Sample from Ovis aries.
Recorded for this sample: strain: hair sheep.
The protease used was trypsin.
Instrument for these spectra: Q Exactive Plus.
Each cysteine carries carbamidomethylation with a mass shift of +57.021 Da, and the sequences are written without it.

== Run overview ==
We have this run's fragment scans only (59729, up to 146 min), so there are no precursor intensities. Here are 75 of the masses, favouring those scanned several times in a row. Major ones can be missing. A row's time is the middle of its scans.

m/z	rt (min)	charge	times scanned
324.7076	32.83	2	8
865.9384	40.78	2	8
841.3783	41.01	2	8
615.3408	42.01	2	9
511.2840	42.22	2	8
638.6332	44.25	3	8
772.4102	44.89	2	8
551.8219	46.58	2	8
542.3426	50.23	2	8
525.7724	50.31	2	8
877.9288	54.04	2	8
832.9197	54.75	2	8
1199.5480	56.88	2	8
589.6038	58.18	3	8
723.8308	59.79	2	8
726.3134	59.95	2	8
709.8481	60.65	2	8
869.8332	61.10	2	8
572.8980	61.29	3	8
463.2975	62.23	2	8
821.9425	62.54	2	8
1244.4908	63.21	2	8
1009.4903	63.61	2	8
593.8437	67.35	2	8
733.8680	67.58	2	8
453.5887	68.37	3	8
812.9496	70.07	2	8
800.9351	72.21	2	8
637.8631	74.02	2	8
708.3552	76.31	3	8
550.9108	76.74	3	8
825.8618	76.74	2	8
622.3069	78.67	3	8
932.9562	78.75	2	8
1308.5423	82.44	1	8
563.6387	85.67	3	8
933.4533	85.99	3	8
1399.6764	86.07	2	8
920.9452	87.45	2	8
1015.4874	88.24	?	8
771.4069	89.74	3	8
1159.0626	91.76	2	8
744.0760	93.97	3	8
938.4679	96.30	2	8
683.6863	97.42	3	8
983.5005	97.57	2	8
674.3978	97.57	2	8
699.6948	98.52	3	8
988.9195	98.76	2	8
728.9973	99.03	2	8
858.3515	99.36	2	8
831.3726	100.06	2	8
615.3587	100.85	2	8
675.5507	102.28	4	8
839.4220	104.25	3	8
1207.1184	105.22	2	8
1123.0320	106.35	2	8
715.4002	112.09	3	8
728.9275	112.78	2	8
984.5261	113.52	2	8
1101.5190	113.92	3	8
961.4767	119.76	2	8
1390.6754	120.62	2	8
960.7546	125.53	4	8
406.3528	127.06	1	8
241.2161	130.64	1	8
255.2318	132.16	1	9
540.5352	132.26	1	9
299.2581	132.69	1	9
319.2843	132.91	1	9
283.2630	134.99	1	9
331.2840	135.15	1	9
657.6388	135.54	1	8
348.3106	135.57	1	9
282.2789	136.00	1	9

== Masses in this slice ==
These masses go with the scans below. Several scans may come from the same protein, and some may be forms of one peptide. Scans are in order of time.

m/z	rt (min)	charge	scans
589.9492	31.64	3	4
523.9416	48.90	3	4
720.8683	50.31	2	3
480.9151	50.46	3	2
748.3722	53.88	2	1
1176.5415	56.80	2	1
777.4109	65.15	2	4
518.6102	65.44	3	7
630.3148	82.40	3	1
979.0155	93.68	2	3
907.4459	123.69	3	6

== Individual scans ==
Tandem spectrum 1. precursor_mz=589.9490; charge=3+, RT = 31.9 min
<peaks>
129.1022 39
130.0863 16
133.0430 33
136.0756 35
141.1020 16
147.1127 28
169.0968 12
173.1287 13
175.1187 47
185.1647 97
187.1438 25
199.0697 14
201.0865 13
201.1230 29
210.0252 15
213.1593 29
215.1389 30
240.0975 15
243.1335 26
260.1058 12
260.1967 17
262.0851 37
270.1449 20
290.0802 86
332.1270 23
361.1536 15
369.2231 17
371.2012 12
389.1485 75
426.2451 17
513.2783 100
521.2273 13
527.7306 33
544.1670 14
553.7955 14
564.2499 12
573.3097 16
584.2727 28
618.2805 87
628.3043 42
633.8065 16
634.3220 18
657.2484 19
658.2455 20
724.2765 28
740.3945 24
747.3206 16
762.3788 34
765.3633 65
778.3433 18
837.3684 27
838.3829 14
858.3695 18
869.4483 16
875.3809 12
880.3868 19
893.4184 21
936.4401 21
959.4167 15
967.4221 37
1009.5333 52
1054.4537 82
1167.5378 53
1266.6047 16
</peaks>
Match: IVCEVLSSDHDSGPPR (prob. 99%)
Peak identities: {"y5": 513.2783, "a2": 185.1647, "y10": 1054.4537, "int. VCE": 389.1485, "y7": 765.3633, "y11": 1167.5378, "y1": 175.1187, "y6": 628.3043, "y9": 967.4221, "y10²⁺": 527.7306, "imm. C(cam)": 133.0430, "b2": 213.1593, "y11²⁺": 584.2727, "y8": 880.3868, "y14²⁺": 778.3433, "y4": 426.2451, "y3": 369.2231, "y12²⁺": 633.8065, "y12": 1266.6047}

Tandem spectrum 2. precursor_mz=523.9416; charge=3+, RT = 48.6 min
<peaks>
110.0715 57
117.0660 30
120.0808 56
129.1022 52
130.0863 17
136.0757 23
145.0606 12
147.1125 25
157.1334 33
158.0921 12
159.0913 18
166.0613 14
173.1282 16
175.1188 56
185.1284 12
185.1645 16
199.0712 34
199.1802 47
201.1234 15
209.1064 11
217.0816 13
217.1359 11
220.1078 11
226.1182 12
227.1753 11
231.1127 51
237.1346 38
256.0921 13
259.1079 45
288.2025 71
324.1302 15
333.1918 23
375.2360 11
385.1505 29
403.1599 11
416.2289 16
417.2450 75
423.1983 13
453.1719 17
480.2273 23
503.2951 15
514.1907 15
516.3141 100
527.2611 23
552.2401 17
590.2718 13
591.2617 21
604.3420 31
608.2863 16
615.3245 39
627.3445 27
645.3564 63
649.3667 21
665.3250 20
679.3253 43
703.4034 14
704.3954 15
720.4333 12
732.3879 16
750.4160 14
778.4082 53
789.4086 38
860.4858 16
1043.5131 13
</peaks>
Match: LIVHADELAQM(+15.99)WK (prob. 99%)
Peak identities: {"imm. H": 110.0715, "b7": 778.4082, "y1-H2O": 129.1022, "a2": 199.1802, "y5": 679.3253, "y5-CH4SO": 615.3245, "y1": 147.1125, "y2": 333.1918, "y3": 480.2273, "b6": 649.3667, "y4-NH3": 591.2617, "imm. W": 159.0913, "int. HADE": 453.1719, "y1-NH3": 130.0863, "y3-CH4SO": 416.2289, "y4": 608.2863, "int. HAD": 324.1302, "a7": 750.4160, "y9-CH4SO": 1043.5131, "y4-H2O": 590.2718, "int. VHAD": 423.1983, "b2": 227.1753}

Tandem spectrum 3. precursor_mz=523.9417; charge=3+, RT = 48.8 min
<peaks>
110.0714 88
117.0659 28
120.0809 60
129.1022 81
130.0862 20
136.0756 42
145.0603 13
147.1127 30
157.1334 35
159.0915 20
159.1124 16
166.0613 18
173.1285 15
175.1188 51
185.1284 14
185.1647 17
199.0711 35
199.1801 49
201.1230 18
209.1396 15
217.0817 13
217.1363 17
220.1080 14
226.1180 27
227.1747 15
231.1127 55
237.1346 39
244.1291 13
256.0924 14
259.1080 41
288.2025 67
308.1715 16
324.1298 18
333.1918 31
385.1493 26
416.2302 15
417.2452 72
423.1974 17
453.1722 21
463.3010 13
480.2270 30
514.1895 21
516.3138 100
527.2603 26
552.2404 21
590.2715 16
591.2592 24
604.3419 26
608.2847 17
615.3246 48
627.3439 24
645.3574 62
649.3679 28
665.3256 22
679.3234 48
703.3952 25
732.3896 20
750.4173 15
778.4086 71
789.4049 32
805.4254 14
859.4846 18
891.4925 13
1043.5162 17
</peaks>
Same precursor as scan 2 and at about the same time. The peaks in common include scan 2's b2, b6, b7, y1, y2, y3, y4 and y5.
Match: LIVHADELAQM(+15.99)WK (prob. 99%)
Peak identities: {"imm. H": 110.0714, "y1-H2O": 129.1022, "b7": 778.4086, "a2": 199.1801, "y5-CH4SO": 615.3246, "y5": 679.3234, "y2": 333.1918, "y1": 147.1127, "y3": 480.2270, "b6": 649.3679, "y4-NH3": 591.2592, "int. HADE": 453.1722, "y1-NH3": 130.0862, "imm. W": 159.0915, "int. HAD": 324.1298, "y9-CH4SO": 1043.5162, "y4": 608.2847, "int. VHAD": 423.1974, "int. VHA": 308.1715, "y4-H2O": 590.2715, "y3-CH4SO": 416.2302, "b2": 227.1747, "a7": 750.4173, "b4": 463.3010, "b8": 891.4925}

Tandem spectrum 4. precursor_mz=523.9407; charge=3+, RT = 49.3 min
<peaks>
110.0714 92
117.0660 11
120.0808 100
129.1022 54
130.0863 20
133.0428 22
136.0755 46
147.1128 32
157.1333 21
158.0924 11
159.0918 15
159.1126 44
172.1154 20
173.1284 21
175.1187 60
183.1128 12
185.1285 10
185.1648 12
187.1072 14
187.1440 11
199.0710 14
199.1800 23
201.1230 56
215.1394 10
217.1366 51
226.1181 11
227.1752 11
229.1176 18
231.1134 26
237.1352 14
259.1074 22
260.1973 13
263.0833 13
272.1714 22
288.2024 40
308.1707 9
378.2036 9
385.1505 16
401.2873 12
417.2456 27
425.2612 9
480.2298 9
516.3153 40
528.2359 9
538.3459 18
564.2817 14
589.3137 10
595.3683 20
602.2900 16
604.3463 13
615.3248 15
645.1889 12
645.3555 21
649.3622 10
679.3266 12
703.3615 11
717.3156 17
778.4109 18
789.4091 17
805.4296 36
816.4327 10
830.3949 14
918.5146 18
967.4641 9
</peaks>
Same precursor as scan 2. The peaks in common include that scan's b2, b6, b7, y1, y3 and y5.
Match: LIVHADELAQM(+15.99)WK (prob. 60%); alternatively LIVHADELAQMW(+15.99)K (prob. 10%)
The fragments leave the site open.
Peak identities (first sequence): {"imm. H": 110.0714, "y1-H2O": 129.1022, "y1": 147.1128, "a2": 199.1800, "y1-NH3": 130.0863, "b7": 778.4109, "y5-CH4SO": 615.3248, "imm. W": 159.0918, "y5": 679.3266, "b12-H2O²⁺": 703.3615, "b2": 227.1752, "b6": 649.3622, "y3": 480.2298}

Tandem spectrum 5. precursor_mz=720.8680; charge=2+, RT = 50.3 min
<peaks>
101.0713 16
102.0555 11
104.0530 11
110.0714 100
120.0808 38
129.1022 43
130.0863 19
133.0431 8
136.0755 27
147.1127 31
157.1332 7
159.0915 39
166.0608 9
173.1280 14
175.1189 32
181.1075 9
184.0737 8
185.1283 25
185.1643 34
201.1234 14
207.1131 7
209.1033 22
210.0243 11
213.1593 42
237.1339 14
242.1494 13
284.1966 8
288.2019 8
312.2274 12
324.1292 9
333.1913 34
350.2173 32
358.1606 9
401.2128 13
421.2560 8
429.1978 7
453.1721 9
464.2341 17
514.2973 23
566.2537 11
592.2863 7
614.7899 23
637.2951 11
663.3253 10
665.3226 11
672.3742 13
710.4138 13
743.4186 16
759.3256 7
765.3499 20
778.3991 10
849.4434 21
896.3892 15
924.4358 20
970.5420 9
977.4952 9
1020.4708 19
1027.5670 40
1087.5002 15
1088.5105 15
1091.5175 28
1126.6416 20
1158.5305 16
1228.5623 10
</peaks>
Match: IVHADELAQMWK (prob. 99%)
Peak identities: {"imm. H": 110.0714, "y1-H2O": 129.1022, "b2": 213.1593, "imm. W": 159.0915, "y2": 333.1913, "a2": 185.1643, "b3": 350.2173, "y1": 147.1127, "y9": 1091.5175, "int. LA": 185.1283, "y10²⁺": 614.7899, "int. HA": 209.1033, "b8": 849.4434, "y1-NH3": 130.0863, "y8": 1020.4708, "y3": 464.2341, "imm. Q": 101.0713, "int. VH": 237.1339, "b6": 665.3226, "imm. E": 102.0555, "imm. M": 104.0530, "y10": 1228.5623, "y5": 663.3253, "b7": 778.3991, "int. HADE": 453.1721, "int. HAD": 324.1292, "b9": 977.4952, "int. DEL": 358.1606, "int. HA-CO": 181.1075, "b4": 421.2560, "int. LA-CO": 157.1332, "y4": 592.2863, "int. ADEL": 429.1978}

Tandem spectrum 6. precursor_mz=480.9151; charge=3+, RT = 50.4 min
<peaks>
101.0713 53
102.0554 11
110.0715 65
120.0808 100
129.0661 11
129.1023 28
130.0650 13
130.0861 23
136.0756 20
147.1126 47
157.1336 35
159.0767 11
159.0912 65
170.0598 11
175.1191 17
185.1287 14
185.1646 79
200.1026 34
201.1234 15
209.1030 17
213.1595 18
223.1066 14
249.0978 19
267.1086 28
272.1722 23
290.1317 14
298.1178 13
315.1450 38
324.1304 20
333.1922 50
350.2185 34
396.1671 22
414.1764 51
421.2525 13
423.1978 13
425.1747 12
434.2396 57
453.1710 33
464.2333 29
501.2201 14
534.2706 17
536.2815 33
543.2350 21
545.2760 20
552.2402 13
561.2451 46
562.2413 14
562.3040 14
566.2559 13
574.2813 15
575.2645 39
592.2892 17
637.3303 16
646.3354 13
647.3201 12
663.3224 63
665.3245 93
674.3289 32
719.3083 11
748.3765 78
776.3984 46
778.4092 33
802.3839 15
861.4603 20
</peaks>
The same neutral mass as scan 5, in a different charge state and at about the same time. The peaks in common include scan 5's b4, b6, b7, y1, y2, y3, y4 and y5.
Match: IVHADELAQMWK (prob. 99%)
Peak identities: {"b6": 665.3245, "a2": 185.1646, "imm. H": 110.0715, "imm. W": 159.0912, "y5": 663.3224, "imm. Q": 101.0713, "y2": 333.1922, "y1": 147.1126, "y4-NH3": 575.2645, "int. LA-CO": 157.1336, "b3": 350.2185, "int. AQ": 200.1026, "b7": 778.4092, "int. HADE": 453.1710, "b5": 536.2815, "y3": 464.2333, "y1-H2O": 129.1023, "y1-NH3": 130.0861, "int. HAD": 324.1304, "b2": 213.1595, "y4": 592.2892, "int. HA": 209.1030, "a6": 637.3303, "y4-H2O": 574.2813, "int. LA": 185.1287, "b4": 421.2525, "int. VHAD": 423.1978, "b6-H2O": 647.3201, "imm. E": 102.0554}

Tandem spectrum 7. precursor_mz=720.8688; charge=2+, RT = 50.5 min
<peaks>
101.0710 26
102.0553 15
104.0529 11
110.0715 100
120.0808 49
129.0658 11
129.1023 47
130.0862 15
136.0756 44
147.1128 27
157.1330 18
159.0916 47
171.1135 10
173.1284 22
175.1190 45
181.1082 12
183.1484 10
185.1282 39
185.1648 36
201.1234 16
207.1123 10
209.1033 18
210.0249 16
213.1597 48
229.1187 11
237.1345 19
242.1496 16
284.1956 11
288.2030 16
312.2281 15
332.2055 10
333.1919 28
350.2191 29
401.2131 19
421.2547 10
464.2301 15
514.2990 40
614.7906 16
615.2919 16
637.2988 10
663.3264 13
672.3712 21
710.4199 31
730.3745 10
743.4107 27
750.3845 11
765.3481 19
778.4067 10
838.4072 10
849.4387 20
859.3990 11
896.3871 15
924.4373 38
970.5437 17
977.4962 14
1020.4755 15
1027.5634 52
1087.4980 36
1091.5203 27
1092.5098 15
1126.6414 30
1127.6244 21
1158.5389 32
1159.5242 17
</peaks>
Same neutral mass as scan 6, in a different charge state and at about the same time. The peaks in common include that scan's b2, b3, b4, b7, y1, y2, y3 and y5.
Match: IVHADELAQMWK (prob. 99%)
Peak identities: {"imm. H": 110.0715, "b2": 213.1597, "imm. W": 159.0916, "y1-H2O": 129.1023, "a2": 185.1648, "b3": 350.2191, "y2": 333.1919, "y1": 147.1128, "y9": 1091.5203, "imm. Q": 101.0710, "b8": 849.4387, "y10²⁺+i": 615.2919, "y10²⁺": 614.7906, "imm. E": 102.0553, "y1-NH3": 130.0862, "y3": 464.2301, "y8": 1020.4755, "b9": 977.4962, "y5": 663.3264, "imm. M": 104.0529, "b4": 421.2547, "b7": 778.4067, "b3-H2O": 332.2055}

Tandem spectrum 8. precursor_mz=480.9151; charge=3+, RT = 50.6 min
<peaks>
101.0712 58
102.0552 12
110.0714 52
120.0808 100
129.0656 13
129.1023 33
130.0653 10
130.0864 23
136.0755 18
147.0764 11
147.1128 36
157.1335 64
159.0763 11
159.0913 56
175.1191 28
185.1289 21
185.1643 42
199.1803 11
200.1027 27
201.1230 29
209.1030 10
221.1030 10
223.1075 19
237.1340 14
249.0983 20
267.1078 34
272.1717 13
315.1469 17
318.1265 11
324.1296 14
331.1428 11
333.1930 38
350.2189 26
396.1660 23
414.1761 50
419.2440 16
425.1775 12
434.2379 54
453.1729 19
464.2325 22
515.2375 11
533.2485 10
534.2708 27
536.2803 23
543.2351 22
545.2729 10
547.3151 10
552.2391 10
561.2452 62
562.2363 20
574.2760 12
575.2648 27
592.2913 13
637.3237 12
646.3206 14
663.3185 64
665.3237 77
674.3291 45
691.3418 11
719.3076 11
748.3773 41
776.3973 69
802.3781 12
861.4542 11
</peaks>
The same precursor as scan 6 and at about the same time. Shared peaks include scan 6's b3, b5, b6, y1, y2, y3, y4 and y5.
Match: IVHADELAQMWK (prob. 99%)
Peak identities: {"b6": 665.3237, "y5": 663.3185, "imm. Q": 101.0712, "imm. W": 159.0913, "imm. H": 110.0714, "a2": 185.1643, "y2": 333.1930, "y1": 147.1128, "y1-H2O": 129.1023, "y4-NH3": 575.2648, "b3": 350.2189, "b5": 536.2803, "y1-NH3": 130.0864, "y3": 464.2325, "int. HADE": 453.1729, "int. HAD": 324.1296, "y4": 592.2913, "imm. E": 102.0552, "int. AQM": 331.1428}

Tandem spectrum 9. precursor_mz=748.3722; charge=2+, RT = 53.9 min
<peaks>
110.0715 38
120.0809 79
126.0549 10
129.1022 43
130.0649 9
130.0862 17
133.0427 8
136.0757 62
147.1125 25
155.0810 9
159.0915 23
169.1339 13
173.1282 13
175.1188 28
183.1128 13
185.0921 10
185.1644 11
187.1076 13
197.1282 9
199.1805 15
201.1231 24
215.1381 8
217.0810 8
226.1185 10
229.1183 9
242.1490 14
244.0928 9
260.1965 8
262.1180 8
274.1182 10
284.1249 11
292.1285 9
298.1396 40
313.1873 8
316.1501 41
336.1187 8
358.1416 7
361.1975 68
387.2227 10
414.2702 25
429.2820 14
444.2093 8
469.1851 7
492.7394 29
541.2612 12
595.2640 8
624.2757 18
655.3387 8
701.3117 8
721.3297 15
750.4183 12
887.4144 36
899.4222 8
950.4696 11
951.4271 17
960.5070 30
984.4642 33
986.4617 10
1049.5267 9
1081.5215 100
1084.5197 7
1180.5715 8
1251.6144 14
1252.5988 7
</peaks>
Match: unidentified

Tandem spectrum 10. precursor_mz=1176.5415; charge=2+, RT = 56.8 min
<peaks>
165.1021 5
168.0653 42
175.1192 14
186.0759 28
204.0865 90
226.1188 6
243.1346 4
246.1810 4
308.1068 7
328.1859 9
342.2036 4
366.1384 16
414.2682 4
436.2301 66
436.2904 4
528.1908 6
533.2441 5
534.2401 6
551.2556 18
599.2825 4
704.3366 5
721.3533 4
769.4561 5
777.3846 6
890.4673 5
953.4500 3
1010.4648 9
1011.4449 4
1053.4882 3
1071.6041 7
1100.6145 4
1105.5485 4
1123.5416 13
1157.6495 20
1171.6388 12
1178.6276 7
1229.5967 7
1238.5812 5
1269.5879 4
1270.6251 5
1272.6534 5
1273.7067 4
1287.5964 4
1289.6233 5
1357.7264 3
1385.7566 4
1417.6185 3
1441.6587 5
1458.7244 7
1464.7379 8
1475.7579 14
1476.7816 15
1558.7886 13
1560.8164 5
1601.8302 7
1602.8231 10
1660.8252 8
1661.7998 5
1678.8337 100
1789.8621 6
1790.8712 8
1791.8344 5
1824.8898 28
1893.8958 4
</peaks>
Match: no confident match

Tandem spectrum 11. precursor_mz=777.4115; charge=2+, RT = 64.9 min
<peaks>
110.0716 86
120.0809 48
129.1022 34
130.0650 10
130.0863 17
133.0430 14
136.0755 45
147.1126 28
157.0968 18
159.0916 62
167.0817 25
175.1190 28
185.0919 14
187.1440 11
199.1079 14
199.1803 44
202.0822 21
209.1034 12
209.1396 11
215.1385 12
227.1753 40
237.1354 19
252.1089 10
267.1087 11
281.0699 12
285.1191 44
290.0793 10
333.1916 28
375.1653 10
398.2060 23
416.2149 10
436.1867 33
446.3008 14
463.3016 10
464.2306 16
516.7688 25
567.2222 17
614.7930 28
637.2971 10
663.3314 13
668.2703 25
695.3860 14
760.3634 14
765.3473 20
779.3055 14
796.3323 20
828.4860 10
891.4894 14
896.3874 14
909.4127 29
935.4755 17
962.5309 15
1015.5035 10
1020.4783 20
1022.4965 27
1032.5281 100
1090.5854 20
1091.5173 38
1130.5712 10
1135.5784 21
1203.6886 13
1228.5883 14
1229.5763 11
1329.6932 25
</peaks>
Compared with scan 2, the neutral mass is about 15.99 Da lighter. Shared peaks include scan 2's b2, y1 and y2. Shifted by that mass: scan 2's y3 to 464.2306, y5 to 663.3314.
Match: LIVHADELAQMWK (prob. 99%)
Peak identities: {"imm. H": 110.0716, "imm. W": 159.0916, "a2": 199.1803, "b2": 227.1753, "y9": 1091.5173, "y1-H2O": 129.1022, "y1": 147.1126, "y2": 333.1916, "y10²⁺": 614.7930, "y8": 1020.4783, "b10": 1090.5854, "y1-NH3": 130.0863, "y3": 464.2306, "b9": 962.5309, "y10": 1228.5883, "b8": 891.4894, "y5": 663.3314, "b4": 463.3016}
Probably mixed in: NSTLLLIQTMCEK, charge 2, m/z 775.90; its peaks: b2 202.0822, b4 416.2149, y3 436.1867, y4 567.2222, y5 668.2703, y6 796.3323, y7 909.4127, y8 1022.4965, y9 1135.5784

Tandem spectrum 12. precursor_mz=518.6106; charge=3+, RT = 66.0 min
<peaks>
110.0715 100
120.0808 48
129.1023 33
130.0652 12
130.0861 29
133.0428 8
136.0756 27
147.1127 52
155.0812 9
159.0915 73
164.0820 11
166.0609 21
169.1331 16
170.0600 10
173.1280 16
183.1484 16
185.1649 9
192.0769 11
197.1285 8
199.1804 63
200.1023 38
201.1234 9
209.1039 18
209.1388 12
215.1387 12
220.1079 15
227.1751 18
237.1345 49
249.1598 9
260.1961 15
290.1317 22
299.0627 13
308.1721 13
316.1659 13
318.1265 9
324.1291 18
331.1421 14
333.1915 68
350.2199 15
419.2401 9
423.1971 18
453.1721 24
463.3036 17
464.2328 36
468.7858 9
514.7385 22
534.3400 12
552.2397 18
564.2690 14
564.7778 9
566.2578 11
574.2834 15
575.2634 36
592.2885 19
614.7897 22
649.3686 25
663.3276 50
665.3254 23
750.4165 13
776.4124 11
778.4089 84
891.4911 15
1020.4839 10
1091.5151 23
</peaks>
The same neutral mass as scan 11, at another charge. Shared peaks include scan 11's b8, y1, y2, y3, y5, y8, y9 and y10²⁺.
Match: LIVHADELAQMWK (prob. 99%)
Peak identities: {"imm. H": 110.0715, "b7": 778.4089, "imm. W": 159.0915, "y2": 333.1915, "a2": 199.1804, "y1": 147.1127, "y5": 663.3276, "int. VH": 237.1345, "int. AQ": 200.1023, "y4-NH3": 575.2634, "y3": 464.2328, "y1-H2O": 129.1023, "y1-NH3": 130.0861, "b6": 649.3686, "int. HADE": 453.1721, "y9": 1091.5151, "y10²⁺": 614.7897, "int. MW-CO": 290.1317, "y4": 592.2885, "int. VHAD": 423.1971, "int. HAD": 324.1291, "b2": 227.1751, "int. HA": 209.1039, "b4": 463.3036, "int. IVH": 350.2199, "y4-H2O": 574.2834, "b8": 891.4911, "int. AQM": 331.1421, "y2-NH3": 316.1659, "a7": 750.4165, "int. VHA": 308.1721, "int. VH-CO": 209.1388, "b5": 534.3400, "y6": 776.4124, "y8": 1020.4839, "int. MW": 318.1265}

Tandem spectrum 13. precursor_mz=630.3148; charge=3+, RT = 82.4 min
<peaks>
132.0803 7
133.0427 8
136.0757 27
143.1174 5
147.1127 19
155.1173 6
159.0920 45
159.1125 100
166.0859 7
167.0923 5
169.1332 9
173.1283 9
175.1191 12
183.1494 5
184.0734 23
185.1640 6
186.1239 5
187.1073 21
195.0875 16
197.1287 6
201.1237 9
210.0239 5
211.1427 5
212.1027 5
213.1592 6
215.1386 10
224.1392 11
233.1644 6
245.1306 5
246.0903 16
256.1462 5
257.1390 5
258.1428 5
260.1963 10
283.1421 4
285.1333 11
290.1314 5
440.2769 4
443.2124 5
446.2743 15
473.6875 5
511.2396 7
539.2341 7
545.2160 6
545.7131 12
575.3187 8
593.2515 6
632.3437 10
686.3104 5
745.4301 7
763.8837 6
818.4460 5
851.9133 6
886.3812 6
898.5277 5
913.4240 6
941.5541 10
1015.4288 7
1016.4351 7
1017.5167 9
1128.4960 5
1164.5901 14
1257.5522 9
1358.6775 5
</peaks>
Match: SVMNVGHFAEEIEWLK (prob. 99%)
Peak identities: {"a2": 159.1125, "imm. W": 159.0920, "b2": 187.1073, "y1": 147.1127, "y3": 446.2743, "y9": 1164.5901, "y2": 260.1963, "y8": 1017.5167, "y4": 575.3187, "y14²⁺": 851.9133, "y11": 1358.6775, "int. AEEI": 443.2124}

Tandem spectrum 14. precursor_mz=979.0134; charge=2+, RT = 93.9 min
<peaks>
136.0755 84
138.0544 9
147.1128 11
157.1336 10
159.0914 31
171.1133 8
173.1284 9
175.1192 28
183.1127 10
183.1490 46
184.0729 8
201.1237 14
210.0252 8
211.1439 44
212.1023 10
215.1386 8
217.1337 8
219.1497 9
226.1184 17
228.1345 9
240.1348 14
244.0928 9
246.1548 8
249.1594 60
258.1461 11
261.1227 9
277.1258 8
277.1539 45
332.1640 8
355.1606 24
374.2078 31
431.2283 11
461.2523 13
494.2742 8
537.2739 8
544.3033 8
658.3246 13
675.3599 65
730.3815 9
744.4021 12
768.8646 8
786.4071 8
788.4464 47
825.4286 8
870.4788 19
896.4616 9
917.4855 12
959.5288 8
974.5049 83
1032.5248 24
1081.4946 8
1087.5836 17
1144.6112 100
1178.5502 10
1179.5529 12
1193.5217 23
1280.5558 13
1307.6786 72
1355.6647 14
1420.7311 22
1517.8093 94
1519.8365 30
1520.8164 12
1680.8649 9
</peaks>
Match: unassigned

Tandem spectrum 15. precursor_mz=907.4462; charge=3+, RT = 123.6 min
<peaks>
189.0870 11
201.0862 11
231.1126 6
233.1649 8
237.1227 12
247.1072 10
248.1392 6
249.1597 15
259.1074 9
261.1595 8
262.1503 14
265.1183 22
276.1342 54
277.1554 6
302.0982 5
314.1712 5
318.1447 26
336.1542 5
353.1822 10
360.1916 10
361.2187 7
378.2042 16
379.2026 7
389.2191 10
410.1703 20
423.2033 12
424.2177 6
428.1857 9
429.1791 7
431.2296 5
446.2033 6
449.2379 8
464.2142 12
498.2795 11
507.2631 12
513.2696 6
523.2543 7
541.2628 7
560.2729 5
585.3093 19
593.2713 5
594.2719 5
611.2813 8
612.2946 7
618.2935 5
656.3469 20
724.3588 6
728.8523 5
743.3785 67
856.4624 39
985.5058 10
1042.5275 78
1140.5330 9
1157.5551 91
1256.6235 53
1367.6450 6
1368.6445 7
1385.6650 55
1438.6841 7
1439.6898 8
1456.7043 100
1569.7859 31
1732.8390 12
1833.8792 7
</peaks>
Match: STFQFLYTYIAEVDGEISASHVSR (prob. 99%)
Peak identities: {"y14": 1456.7043, "y11": 1157.5551, "y10": 1042.5275, "y7": 743.3785, "y13": 1385.6650, "int. FQ": 276.1342, "y12": 1256.6235, "y8": 856.4624, "y15": 1569.7859, "b3-H2O": 318.1447, "int. YT": 265.1183, "y6": 656.3469, "y5": 585.3093, "int. LYT": 378.2042, "int. LY-CO": 249.1597, "y2": 262.1503, "int. FQF": 423.2033, "y16": 1732.8390, "int. YT-CO": 237.1227, "b4": 464.2142, "int. AE": 201.0862, "b2": 189.0870, "y4": 498.2795, "int. LYT-H2O": 360.1916, "y9": 985.5058, "int. YT-H2O": 247.1072, "int. QFL": 389.2191, "y11-NH3": 1140.5330, "int. TYIA": 449.2379, "int. FL": 261.1595, "b5": 611.2813, "y14-H2O+i": 1439.6898, "int. FL-CO": 233.1649, "y14-H2O": 1438.6841, "int. LYTY": 541.2628, "y13-NH3": 1368.6445, "y3": 361.2187, "b6": 724.3588, "y13-H2O": 1367.6450, "int. FQ-CO": 248.1392, "b4-H2O": 446.2033, "int. LY": 277.1554, "int. IAE": 314.1712, "b3": 336.1542, "int. DGE": 302.0982, "y14²⁺": 728.8523, "b5-H2O": 593.2713}

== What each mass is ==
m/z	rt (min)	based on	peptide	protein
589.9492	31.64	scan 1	IVCEVLSSDHDSGPPR	Coiled-coil domain-containing protein 14 (A0A836D8K0)
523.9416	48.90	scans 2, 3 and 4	LIVHADELAQM(+15.99)WK	Coiled-coil domain-containing protein 14 (A0A836D8K0)
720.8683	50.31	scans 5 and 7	IVHADELAQMWK	Coiled-coil domain-containing protein 14 (A0A836D8K0)
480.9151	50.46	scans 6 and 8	IVHADELAQMWK	Coiled-coil domain-containing protein 14 (A0A836D8K0)
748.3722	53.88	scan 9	not assigned	-
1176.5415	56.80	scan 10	not assigned	-
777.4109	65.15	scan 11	LIVHADELAQMWK	Coiled-coil domain-containing protein 14 (A0A836D8K0)
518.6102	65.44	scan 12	LIVHADELAQMWK	Coiled-coil domain-containing protein 14 (A0A836D8K0)
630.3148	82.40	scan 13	SVMNVGHFAEEIEWLK	Coiled-coil domain-containing protein 14 (A0A836D8K0)
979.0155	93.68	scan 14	not assigned	-
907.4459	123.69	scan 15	STFQFLYTYIAEVDGEISASHVSR	Coiled-coil domain-containing protein 14 (A0A836D8K0)

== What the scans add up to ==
- Scans 1, 2, 3, 5, 6, 7, 8, 11, 12, 13 and 15: 5 peptides of Coiled-coil domain-containing protein 14 (JEQ12_001430, A0A836D8K0). These scans cover residues 83-95, 106-121, 140-155 and 159-182 of its 1055 residues. Scan 4 may belong here too.